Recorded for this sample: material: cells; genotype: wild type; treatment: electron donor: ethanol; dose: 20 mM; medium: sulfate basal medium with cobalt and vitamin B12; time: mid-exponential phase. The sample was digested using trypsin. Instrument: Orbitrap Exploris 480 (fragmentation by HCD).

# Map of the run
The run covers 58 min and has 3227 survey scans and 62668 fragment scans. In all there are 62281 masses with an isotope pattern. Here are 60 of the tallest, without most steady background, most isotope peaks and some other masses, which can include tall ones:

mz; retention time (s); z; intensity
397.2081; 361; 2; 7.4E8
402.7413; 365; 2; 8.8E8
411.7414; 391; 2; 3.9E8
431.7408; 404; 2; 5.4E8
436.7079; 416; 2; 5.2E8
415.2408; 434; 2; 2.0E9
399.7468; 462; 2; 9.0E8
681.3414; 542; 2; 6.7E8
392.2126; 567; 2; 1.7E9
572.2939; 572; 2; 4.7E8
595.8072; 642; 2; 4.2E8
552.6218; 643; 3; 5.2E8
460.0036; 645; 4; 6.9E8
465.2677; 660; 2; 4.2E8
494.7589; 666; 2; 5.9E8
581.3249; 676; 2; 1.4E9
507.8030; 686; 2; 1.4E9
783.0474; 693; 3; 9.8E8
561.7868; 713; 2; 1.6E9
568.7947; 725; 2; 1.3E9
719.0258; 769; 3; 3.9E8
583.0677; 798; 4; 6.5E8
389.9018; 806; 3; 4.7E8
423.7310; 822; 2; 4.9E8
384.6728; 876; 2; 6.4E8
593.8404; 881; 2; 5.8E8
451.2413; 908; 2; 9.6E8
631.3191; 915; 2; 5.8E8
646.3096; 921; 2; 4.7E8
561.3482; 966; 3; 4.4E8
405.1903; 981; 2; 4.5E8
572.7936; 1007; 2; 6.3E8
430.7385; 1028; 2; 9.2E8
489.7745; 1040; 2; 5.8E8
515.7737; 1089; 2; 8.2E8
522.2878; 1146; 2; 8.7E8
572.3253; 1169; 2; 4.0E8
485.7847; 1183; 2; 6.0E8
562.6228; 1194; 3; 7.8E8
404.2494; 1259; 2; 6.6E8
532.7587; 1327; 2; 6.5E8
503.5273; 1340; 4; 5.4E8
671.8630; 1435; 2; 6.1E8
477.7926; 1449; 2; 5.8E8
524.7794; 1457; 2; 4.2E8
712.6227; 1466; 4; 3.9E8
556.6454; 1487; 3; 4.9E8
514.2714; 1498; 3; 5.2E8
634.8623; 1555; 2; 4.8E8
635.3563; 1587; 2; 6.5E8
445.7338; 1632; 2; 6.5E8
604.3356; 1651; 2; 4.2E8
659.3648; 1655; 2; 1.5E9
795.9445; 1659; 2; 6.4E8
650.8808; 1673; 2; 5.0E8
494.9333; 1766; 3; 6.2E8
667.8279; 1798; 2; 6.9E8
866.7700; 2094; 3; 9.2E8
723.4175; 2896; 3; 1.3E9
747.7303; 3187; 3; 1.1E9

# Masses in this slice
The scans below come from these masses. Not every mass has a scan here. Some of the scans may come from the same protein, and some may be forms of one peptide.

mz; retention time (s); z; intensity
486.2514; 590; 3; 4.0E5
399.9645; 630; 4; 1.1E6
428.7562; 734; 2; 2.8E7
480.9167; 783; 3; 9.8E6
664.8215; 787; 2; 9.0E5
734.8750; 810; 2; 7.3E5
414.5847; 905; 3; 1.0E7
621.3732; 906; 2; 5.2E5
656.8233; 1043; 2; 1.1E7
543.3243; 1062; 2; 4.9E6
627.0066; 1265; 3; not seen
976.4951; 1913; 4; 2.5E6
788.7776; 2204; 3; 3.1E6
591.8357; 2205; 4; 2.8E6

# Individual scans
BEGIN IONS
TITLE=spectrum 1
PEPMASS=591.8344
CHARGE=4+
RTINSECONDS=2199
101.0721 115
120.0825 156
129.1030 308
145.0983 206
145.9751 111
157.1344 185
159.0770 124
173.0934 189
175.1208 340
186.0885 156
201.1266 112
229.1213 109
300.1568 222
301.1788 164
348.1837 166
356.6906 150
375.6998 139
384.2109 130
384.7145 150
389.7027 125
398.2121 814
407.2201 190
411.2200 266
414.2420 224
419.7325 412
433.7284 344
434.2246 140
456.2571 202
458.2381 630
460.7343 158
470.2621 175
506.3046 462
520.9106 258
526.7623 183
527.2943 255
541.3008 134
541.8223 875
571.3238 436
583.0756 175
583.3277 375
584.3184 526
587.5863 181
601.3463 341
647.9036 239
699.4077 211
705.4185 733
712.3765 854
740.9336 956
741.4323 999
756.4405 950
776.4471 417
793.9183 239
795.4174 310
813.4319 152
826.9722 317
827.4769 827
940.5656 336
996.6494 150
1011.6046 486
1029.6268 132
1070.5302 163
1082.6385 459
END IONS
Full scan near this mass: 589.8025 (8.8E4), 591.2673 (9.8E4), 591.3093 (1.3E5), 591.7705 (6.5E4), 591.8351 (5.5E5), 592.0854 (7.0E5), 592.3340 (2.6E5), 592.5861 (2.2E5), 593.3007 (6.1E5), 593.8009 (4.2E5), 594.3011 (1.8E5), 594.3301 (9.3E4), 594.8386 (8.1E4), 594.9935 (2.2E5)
Peak annotations:
175.12	y1
458.24	y4
571.32	y5
699.41	y6
756.44	y7
827.48	y8
414.24	y8^2
940.57	y9
1011.60	y10
506.30	y10^2
1082.64	y11
541.82	y11^2
647.90	y13^2
705.42	y14^2
740.93	y15^2
776.45	y16^2
826.97	y17^2
456.26	b4
527.29	b5
584.32	b6
712.38	b7
356.69	b7^2
813.43	b8
407.22	b8^2
1070.53	b11
348.18	b7-NH3^2
795.42	b8-H2O
398.21	b8-H2O^2
433.73	b9-H2O^2
434.22	b9-NH3^2
526.76	b11-H2O^2
587.59	precursor-NH3^4
145.10	TA-CO internal
173.09	TA internal
186.09	GQ internal
201.13	DL-CO internal
229.12	DL internal
300.16	ADL internal
101.07	imm(Q)
741.43	y15^2 isotope
Best match: LRGEAGQTAADLVAALAGKLPADR (99%)

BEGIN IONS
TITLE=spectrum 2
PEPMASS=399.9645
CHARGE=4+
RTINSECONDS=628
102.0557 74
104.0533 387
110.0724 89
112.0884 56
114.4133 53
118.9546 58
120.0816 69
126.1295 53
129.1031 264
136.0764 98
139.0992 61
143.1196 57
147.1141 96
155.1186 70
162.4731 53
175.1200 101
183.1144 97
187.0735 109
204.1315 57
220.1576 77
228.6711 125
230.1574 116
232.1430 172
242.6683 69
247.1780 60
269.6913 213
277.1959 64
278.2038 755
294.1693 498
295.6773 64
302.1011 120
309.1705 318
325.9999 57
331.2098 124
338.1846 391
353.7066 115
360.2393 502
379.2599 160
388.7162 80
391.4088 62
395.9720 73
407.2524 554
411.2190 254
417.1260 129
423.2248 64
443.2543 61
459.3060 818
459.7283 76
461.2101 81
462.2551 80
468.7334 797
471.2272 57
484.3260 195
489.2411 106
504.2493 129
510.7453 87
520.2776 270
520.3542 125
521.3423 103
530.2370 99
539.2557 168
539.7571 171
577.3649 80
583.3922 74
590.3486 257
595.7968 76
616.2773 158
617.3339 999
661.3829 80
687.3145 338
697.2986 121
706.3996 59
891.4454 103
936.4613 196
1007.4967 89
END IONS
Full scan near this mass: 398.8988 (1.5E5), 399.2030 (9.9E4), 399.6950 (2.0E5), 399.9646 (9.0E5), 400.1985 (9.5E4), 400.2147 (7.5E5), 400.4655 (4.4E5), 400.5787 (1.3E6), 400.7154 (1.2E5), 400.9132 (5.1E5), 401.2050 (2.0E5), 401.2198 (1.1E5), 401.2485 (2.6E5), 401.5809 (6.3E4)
Peak annotations:
147.11	y1
360.24	y3
459.31	y4
230.16	y4^2
590.35	y5
295.68	y5^2
661.38	y6
388.72	y7^2
891.45	y8
510.75	y9^2
539.26	y10^2
595.80	y11^2
294.17	b2
407.25	b3
204.13	b3^2
577.36	b5
706.40	b6
353.71	b6^2
411.22	b7^2
936.46	b8
468.73	b8^2
1007.50	b9
504.25	b9^2
129.10	y1-H2O
459.73	b8-H2O^2
379.26	a3
187.07	GE internal
302.10	GED internal
417.13	GEDD internal
102.06	imm(E)
104.05	imm(M)
110.07	imm(H)
112.09	imm(R-NH3)
539.76	y10^2 isotope
Best match: RHILGEDDAMVGRK (99%)
Further peaks fit a co-eluting peptide: KKQVVPPFEK (3+, m/z 400.58): y3 423.22, b4 484.33, y4 520.28, b5 583.39, y5 617.33

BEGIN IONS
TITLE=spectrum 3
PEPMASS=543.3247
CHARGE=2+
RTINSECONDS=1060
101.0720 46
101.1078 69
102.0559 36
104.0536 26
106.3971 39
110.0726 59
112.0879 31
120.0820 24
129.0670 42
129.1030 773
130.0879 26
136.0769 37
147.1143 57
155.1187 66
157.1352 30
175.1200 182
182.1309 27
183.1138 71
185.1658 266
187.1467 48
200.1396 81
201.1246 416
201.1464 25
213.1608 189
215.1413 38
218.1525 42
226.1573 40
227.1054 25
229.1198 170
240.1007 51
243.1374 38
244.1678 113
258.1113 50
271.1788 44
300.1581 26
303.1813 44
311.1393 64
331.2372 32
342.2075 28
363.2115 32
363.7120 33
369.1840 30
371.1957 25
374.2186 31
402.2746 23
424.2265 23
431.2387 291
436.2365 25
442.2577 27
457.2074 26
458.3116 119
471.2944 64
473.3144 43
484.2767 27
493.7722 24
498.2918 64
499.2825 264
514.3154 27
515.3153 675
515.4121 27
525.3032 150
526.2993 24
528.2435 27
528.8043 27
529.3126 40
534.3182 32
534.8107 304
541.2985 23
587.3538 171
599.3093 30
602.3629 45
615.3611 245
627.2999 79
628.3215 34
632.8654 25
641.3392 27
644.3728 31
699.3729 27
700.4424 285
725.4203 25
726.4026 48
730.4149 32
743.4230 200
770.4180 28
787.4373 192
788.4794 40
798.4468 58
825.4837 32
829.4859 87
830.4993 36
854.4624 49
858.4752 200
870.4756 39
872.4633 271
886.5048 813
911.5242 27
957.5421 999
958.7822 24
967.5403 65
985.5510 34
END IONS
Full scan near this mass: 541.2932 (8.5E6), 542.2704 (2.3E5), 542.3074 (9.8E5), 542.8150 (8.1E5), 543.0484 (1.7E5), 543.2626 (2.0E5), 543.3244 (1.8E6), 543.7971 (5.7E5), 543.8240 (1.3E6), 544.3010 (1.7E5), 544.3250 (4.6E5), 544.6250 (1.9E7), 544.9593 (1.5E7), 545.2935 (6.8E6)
Peak annotations:
175.12	y1
458.31	y4
587.35	y5
700.44	y6
829.49	y7
886.50	y8
957.54	y9
200.14	b2
499.28	b5
699.37	b7
798.45	b8
911.52	b9
271.18	y2-NH3
342.21	y6-NH3^2
182.13	b2-H2O
183.11	b2-NH3
369.18	b4-NH3
101.11	a1
471.29	a5
534.32	precursor-H2O^2
534.81	precursor-NH3^2
240.10	AGE-H2O internal
258.11	AGE internal
371.20	AGEL internal
102.06	imm(E)
112.09	imm(R-NH3)
Best match: KAGELEAVLR (99%)
Further peaks fit a co-eluting peptide: DLAGQEAAIAK (2+, m/z 543.80): y1 147.11, y2 218.15, b2 229.12, b3 300.16, y3 331.24, y4 402.27, y5 473.31, y7 730.41, y8 787.44, y9 858.48

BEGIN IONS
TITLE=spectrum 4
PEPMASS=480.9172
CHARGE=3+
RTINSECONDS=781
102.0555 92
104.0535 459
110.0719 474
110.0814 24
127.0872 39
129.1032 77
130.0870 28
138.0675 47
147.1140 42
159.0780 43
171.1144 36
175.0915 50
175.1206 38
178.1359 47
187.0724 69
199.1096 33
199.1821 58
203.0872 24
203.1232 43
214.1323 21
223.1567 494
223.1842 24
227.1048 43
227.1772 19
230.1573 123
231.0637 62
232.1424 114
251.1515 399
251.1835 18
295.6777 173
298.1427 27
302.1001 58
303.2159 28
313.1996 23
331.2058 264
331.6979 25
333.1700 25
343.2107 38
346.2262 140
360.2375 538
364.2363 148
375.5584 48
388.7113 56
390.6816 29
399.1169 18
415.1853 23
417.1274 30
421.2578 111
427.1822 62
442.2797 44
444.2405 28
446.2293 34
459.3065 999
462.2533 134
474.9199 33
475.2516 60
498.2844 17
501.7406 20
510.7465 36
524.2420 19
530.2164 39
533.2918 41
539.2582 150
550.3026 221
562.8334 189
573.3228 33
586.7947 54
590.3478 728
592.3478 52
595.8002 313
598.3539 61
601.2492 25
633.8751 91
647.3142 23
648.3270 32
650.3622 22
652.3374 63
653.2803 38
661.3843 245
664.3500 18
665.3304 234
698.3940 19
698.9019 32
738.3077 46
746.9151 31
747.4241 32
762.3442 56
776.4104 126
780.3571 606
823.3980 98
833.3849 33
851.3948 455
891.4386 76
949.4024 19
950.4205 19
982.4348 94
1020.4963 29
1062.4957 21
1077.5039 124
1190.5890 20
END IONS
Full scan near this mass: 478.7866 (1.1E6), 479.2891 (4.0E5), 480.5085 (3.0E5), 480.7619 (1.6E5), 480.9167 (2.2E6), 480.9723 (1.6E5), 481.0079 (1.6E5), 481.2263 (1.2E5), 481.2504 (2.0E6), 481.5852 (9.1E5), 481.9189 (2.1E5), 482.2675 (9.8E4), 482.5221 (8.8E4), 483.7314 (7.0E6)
Against scan 2, the neutral mass is about 156.10 Da lighter. Recurring here: scan 2's y5, y5^2, y6, y7^2, y8, y9^2, y10^2 and y11^2. Moved by the same mass, divided by the ion's charge: that scan's b3 to 251.15 (b2 here), b5 to 421.26 (b4 here), b6 to 550.30 (b5 here), b7^2 to 333.17 (b6^2 here), b8 to 780.36 (b7 here).
Peak annotations:
147.11	y1
303.22	y2
360.24	y3
459.31	y4
230.16	y4^2
590.35	y5
295.68	y5^2
661.38	y6
776.41	y7
388.71	y7^2
891.44	y8
446.23	y8^2
510.75	y9^2
1077.50	y10
539.26	y10^2
1190.59	y11
595.80	y11^2
652.34	y12^2
251.15	b2
364.24	b3
421.26	b4
550.30	b5
665.33	b6
333.17	b6^2
780.36	b7
390.68	b7^2
851.39	b8
982.43	b9
129.10	y1-H2O
130.09	y1-NH3
343.21	y3-NH3
442.28	y4-NH3
573.32	y5-NH3
501.74	y9-H2O^2
586.79	y11-H2O^2
346.23	b3-H2O
647.31	b6-H2O
762.34	b7-H2O
833.38	b8-H2O
223.16	a2
823.40	a8
159.08	GE-CO internal
171.11	LG internal
175.09	AM-CO internal
187.07	GE internal
199.18	IL-CO internal
203.09	AM internal
214.13	GR internal
227.18	IL internal
231.06	DD internal
302.10	GED internal
313.20	VGR internal
415.19	LGED internal
417.13	GEDD internal
444.24	MVGR internal
102.06	imm(E)
104.05	imm(M)
110.07	imm(H)
Best match: HILGEDDAMVGRK (99%)

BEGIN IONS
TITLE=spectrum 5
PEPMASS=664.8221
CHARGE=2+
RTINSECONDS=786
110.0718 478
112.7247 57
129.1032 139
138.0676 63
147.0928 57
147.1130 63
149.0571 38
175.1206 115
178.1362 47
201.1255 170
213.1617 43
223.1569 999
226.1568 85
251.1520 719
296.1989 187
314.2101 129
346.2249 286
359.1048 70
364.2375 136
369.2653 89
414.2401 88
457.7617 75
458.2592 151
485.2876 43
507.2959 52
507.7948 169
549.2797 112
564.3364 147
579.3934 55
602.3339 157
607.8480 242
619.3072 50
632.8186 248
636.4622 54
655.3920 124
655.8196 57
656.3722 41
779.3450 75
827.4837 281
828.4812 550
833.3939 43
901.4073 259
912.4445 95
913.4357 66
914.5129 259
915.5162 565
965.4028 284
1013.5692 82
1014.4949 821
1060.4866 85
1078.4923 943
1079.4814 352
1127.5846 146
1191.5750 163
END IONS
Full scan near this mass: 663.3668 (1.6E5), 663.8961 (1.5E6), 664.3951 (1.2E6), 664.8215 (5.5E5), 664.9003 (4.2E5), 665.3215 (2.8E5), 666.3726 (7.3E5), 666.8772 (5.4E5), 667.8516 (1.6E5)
Against scan 4, the neutral mass is about 112.10 Da lighter. Shared peaks include scan 4's b2 and b3. Shifted by that mass: scan 4's y6 to 549.28 (y5 here), y8 to 779.35 (y7 here), y10 to 965.40 (y9 here), y11 to 1078.49 (y10 here).
Peak annotations:
175.12	y1
549.28	y5
779.35	y7
965.40	y9
1078.49	y10
1191.58	y11
251.15	b2
364.24	b3
485.29	y5-CH4SO
901.41	y9-CH4SO
1014.49	y10-CH4SO
1060.49	y10-H2O
1127.58	y11-CH4SO
346.22	b3-H2O
833.39	b8-H2O
1079.48	b10-H2O
223.16	a2
632.82	precursor-CH4SO^2
655.82	precursor-H2O^2
110.07	imm(H)
Best match: HILGEDDAM[Oxidation]VGR (99%)
Further peaks fit a co-eluting peptide: ISIVSPKPQTTR (2+, m/z 663.90): b2 201.13, b3 314.21, y5 602.33, y7 827.48, y8 914.51

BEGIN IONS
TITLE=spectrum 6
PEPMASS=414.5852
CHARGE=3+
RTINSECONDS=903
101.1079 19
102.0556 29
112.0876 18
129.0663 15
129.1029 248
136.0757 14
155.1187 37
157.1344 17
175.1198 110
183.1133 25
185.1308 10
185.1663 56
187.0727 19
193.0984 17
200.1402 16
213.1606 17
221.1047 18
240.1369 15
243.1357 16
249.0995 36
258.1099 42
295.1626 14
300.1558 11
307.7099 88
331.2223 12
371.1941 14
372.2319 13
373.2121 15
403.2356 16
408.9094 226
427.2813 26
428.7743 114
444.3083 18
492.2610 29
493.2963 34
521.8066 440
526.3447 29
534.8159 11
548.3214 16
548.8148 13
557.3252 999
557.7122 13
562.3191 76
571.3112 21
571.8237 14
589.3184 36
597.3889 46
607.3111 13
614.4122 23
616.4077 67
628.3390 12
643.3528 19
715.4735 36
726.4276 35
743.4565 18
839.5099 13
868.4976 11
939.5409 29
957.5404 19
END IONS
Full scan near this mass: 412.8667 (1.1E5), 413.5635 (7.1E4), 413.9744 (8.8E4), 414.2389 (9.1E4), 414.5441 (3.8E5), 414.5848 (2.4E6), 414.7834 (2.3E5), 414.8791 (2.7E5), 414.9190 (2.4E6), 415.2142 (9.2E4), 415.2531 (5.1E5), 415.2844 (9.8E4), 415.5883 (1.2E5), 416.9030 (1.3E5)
Against scan 3, the neutral mass is about 156.10 Da heavier. Shared peaks include that scan's b2 and y1. Moved by the same mass: scan 3's y4 to 614.41 (y5 here), y5 to 743.46 (y6 here).
Peak annotations:
175.12	y1
331.22	y2
444.31	y3
614.41	y5
307.71	y5^2
743.46	y6
372.23	y6^2
428.77	y7^2
493.30	y8^2
521.81	y9^2
557.33	y10^2
200.14	b2
628.34	b6
427.28	y3-NH3
526.34	y4-NH3
597.39	y5-NH3
726.43	y6-NH3
839.51	y7-NH3
548.32	y10-H2O^2
548.81	y10-NH3^2
183.11	b2-NH3
240.14	b3-NH3
101.11	a1
408.91	precursor-NH3^3
129.07	AG internal
185.17	VL-CO internal
187.07	GE internal
213.16	VL internal
243.14	EL internal
258.11	AGE internal
300.16	GEL internal
371.19	AGEL internal
102.06	imm(E)
112.09	imm(R-NH3)
Best match: KAGELEAVLRR (99%)

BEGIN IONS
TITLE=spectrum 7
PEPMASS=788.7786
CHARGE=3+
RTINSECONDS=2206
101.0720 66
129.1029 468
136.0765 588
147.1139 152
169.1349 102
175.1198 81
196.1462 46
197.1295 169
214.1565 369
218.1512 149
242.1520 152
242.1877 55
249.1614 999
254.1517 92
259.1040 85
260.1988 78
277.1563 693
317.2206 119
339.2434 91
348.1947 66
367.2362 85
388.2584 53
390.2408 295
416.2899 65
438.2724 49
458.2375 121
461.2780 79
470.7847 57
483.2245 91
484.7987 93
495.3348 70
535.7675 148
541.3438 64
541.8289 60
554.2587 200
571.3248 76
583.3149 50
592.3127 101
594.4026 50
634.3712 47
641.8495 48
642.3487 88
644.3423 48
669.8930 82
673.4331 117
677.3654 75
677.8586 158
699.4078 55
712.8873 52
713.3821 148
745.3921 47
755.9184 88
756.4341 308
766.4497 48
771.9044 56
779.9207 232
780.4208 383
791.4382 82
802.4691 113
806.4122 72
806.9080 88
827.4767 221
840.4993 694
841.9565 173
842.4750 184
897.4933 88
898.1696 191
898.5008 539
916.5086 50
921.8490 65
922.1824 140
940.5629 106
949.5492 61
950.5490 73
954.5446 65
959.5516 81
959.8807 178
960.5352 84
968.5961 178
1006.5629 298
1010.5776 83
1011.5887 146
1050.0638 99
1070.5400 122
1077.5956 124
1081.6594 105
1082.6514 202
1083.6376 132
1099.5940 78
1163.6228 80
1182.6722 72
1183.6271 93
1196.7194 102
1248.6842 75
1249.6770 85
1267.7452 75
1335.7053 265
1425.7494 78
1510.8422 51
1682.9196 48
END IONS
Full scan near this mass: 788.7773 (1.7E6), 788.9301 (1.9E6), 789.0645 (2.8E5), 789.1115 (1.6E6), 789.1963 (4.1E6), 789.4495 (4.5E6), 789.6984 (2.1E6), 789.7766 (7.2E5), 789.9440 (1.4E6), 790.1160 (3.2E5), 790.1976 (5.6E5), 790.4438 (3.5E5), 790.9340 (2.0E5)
Same neutral mass as scan 1, at another charge and at about the same time. Recurring here: that scan's y5, y6, y7, y8, y9, y10, y11 and y11^2.
Peak annotations:
175.12	y1
458.24	y4
571.32	y5
699.41	y6
756.43	y7
827.48	y8
940.56	y9
470.78	y9^2
1011.59	y10
1082.65	y11
541.83	y11^2
1070.54	b11
535.77	b11^2
1183.63	b12
592.31	b12^2
641.85	b13^2
677.37	b14^2
712.89	b15^2
897.49	b19^2
277.16	y5-H2O^2
583.31	b12-H2O^2
1335.71	b14-H2O
339.24	KLP internal
101.07	imm(Q)
Best match: LRGEAGQTAADLVAALAGKLPADR (90%)
Further peaks fit a co-eluting peptide: QISGNAGFEGSIVVAK (2+, m/z 788.92): y1 147.11, y2 218.15, b2 242.15, y3 317.22, y4 416.29, y7 673.43, y8 802.47, y10 1006.56, y11 1077.60

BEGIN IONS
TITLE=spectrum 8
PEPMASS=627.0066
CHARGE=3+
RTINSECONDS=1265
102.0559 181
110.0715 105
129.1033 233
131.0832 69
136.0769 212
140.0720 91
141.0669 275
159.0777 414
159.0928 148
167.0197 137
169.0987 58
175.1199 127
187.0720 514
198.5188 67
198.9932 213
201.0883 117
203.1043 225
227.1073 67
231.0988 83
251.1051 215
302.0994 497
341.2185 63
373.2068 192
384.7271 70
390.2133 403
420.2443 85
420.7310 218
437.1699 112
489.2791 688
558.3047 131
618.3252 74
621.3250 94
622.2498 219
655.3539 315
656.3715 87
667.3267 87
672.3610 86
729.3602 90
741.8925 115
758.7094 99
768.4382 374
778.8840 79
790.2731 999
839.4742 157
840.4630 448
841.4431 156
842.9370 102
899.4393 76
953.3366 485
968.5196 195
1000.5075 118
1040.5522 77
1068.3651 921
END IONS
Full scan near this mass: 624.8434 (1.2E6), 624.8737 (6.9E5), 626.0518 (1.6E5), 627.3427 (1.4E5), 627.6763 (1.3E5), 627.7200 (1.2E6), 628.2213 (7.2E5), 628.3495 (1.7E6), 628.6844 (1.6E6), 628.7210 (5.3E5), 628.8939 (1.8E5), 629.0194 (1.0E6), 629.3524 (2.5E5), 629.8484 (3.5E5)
Peak annotations:
373.21	y3
672.36	y6
840.46	y8
420.73	y8^2
1040.55	y10
655.35	b6
768.44	b7
384.73	b7^2
839.47	b8
420.24	b8^2
968.52	b9
129.10	y1-H2O
621.33	precursor-NH3^3
102.06	imm(E)
Best match: RQIEAGLAEAPADIAPEK (90%)

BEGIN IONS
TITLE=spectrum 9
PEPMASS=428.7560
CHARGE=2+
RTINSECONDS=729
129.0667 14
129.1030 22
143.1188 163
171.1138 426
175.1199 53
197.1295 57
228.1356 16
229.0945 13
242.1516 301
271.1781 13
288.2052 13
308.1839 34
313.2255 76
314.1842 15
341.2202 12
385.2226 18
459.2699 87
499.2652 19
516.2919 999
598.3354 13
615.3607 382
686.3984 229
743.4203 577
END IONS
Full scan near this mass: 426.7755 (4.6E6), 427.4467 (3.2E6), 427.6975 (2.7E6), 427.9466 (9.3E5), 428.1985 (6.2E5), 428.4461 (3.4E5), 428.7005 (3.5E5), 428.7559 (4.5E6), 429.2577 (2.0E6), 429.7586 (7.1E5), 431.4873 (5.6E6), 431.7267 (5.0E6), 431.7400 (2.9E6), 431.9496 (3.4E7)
Peak annotations:
175.12	y1
288.21	y2
459.27	y4
516.29	y5
615.36	y6
308.18	y6^2
686.40	y7
743.42	y8
171.11	b2
242.15	b3
341.22	b4
271.18	y2-NH3
385.22	y3-NH3
499.27	y5-NH3
598.34	y6-NH3
143.12	a2
313.23	a4
129.07	GA internal
228.14	NI internal
229.09	GGN internal
Best match: LGAVGGNIR (99%)

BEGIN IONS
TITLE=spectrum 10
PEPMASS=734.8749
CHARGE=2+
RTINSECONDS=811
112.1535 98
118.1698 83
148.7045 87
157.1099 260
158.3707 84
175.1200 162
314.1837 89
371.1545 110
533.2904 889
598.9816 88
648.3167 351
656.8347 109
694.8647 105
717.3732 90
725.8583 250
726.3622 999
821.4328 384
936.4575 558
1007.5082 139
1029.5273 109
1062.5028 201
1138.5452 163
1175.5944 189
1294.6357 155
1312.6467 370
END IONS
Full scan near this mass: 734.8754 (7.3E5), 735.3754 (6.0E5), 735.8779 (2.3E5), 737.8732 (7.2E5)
Against scan 2, this peptide measures about 128.09 Da lighter. Recurring here: that scan's b8 and b9. Shifted by that mass: that scan's y6 to 533.29 (y5 here).
Peak annotations:
175.12	y1
533.29	y5
648.32	y6
1062.50	y10
1175.59	y11
1312.65	y12
656.83	y12^2
821.43	b7
936.46	b8
1007.51	b9
1138.55	b10
1294.64	b12
157.11	y1-H2O
314.18	y3-NH3
725.86	precursor-H2O^2
726.36	precursor-NH3^2
Best match: RHILGEDDAMVGR (99%)

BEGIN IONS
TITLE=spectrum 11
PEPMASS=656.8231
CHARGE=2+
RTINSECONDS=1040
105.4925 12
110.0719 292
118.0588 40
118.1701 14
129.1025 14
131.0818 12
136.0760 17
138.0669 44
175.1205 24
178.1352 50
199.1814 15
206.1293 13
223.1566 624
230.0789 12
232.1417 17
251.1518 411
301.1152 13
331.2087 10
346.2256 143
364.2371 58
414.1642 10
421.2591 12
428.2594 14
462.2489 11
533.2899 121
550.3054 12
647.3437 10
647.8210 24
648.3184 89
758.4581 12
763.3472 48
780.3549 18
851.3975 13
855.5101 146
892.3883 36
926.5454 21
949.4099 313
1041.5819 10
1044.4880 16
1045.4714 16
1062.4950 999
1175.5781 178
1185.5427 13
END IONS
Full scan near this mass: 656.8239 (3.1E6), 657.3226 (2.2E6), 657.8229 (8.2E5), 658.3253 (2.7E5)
Relative to scan 5, this peptide measures about 16.00 Da lighter. Recurring here: scan 5's b2, b3 and y1. Shifted by that mass: that scan's y5 to 533.29, y7 to 763.35, y9 to 949.41, y10 to 1062.50, y11 to 1175.58.
Peak annotations:
175.12	y1
232.14	y2
331.21	y3
462.25	y4
533.29	y5
648.32	y6
763.35	y7
892.39	y8
949.41	y9
1062.50	y10
1175.58	y11
251.15	b2
364.24	b3
421.26	b4
550.31	b5
780.35	b7
851.40	b8
1044.49	y10-H2O
1045.47	y10-NH3
346.23	b3-H2O
223.16	a2
647.82	precursor-H2O^2
110.07	imm(H)
Best match: HILGEDDAMVGR (99%)
Further peaks fit a co-eluting peptide: SANDAPTGAILQR (2+, m/z 657.35): y7 758.46, y8 855.51, y9 926.55, y10 1041.58

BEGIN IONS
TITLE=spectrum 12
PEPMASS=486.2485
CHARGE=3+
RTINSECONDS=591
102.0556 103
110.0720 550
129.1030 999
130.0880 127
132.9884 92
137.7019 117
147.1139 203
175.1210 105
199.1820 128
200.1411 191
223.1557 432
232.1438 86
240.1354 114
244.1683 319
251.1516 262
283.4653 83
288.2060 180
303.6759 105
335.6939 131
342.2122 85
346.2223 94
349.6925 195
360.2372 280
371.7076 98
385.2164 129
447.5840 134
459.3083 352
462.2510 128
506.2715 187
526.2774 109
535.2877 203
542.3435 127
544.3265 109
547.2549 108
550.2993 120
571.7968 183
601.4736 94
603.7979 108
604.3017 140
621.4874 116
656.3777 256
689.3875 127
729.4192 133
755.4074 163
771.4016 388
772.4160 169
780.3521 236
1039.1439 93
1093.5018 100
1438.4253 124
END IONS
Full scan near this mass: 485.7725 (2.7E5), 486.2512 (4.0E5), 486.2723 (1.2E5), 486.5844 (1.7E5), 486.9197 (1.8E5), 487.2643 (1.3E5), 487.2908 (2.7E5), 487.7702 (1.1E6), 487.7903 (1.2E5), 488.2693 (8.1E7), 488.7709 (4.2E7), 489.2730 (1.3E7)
Against scan 4, the neutral mass is about 15.99 Da heavier. The peaks in common include scan 4's b2, b5, b7, y1, y3 and y4. Shifted by that mass, divided by the ion's charge: that scan's y5^2 to 303.68, y10 to 1093.50, y10^2 to 547.25, y11^2 to 603.80.
Peak annotations:
147.11	y1
360.24	y3
459.31	y4
303.68	y5^2
1093.50	y10
547.25	y10^2
603.80	y11^2
251.15	b2
550.30	b5
780.35	b7
129.10	y1-H2O
130.09	y1-NH3
542.34	y5-CH4SO
571.80	y11-CH4SO^2
346.22	b3-H2O
223.16	a2
102.06	imm(E)
110.07	imm(H)
604.30	y11^2 isotope
Best match: HILGEDDAM[Oxidation]VGRK (99%)

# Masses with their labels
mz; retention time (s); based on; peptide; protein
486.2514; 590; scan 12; HILGEDDAM[Oxidation]VGRK; tpiA
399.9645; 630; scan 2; RHILGEDDAMVGRK; tpiA
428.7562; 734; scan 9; LGAVGGNIR; tpiA
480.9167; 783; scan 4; HILGEDDAMVGRK; tpiA
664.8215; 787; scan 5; HILGEDDAM[Oxidation]VGR; tpiA
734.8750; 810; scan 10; RHILGEDDAMVGR; tpiA
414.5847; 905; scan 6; KAGELEAVLRR; tpiA
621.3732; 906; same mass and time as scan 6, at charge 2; KAGELEAVLRR; tpiA
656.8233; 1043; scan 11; HILGEDDAMVGR; tpiA
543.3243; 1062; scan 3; KAGELEAVLR; tpiA
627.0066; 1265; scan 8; RQIEAGLAEAPADIAPEK; tpiA
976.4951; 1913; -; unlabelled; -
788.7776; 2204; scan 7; LRGEAGQTAADLVAALAGKLPADR; tpiA
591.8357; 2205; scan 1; LRGEAGQTAADLVAALAGKLPADR; tpiA

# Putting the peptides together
- Scans 1, 2, 3, 4, 5, 6, 7, 8, 9, 10, 11 and 12: 9 peptides of Triosephosphate isomerase (tpiA, A0A4P6HK28, Solidesulfovibrio carbinolicus). These scans cover residues 14-37, 101-114, 137-164 and 201-209 of its 251 residues.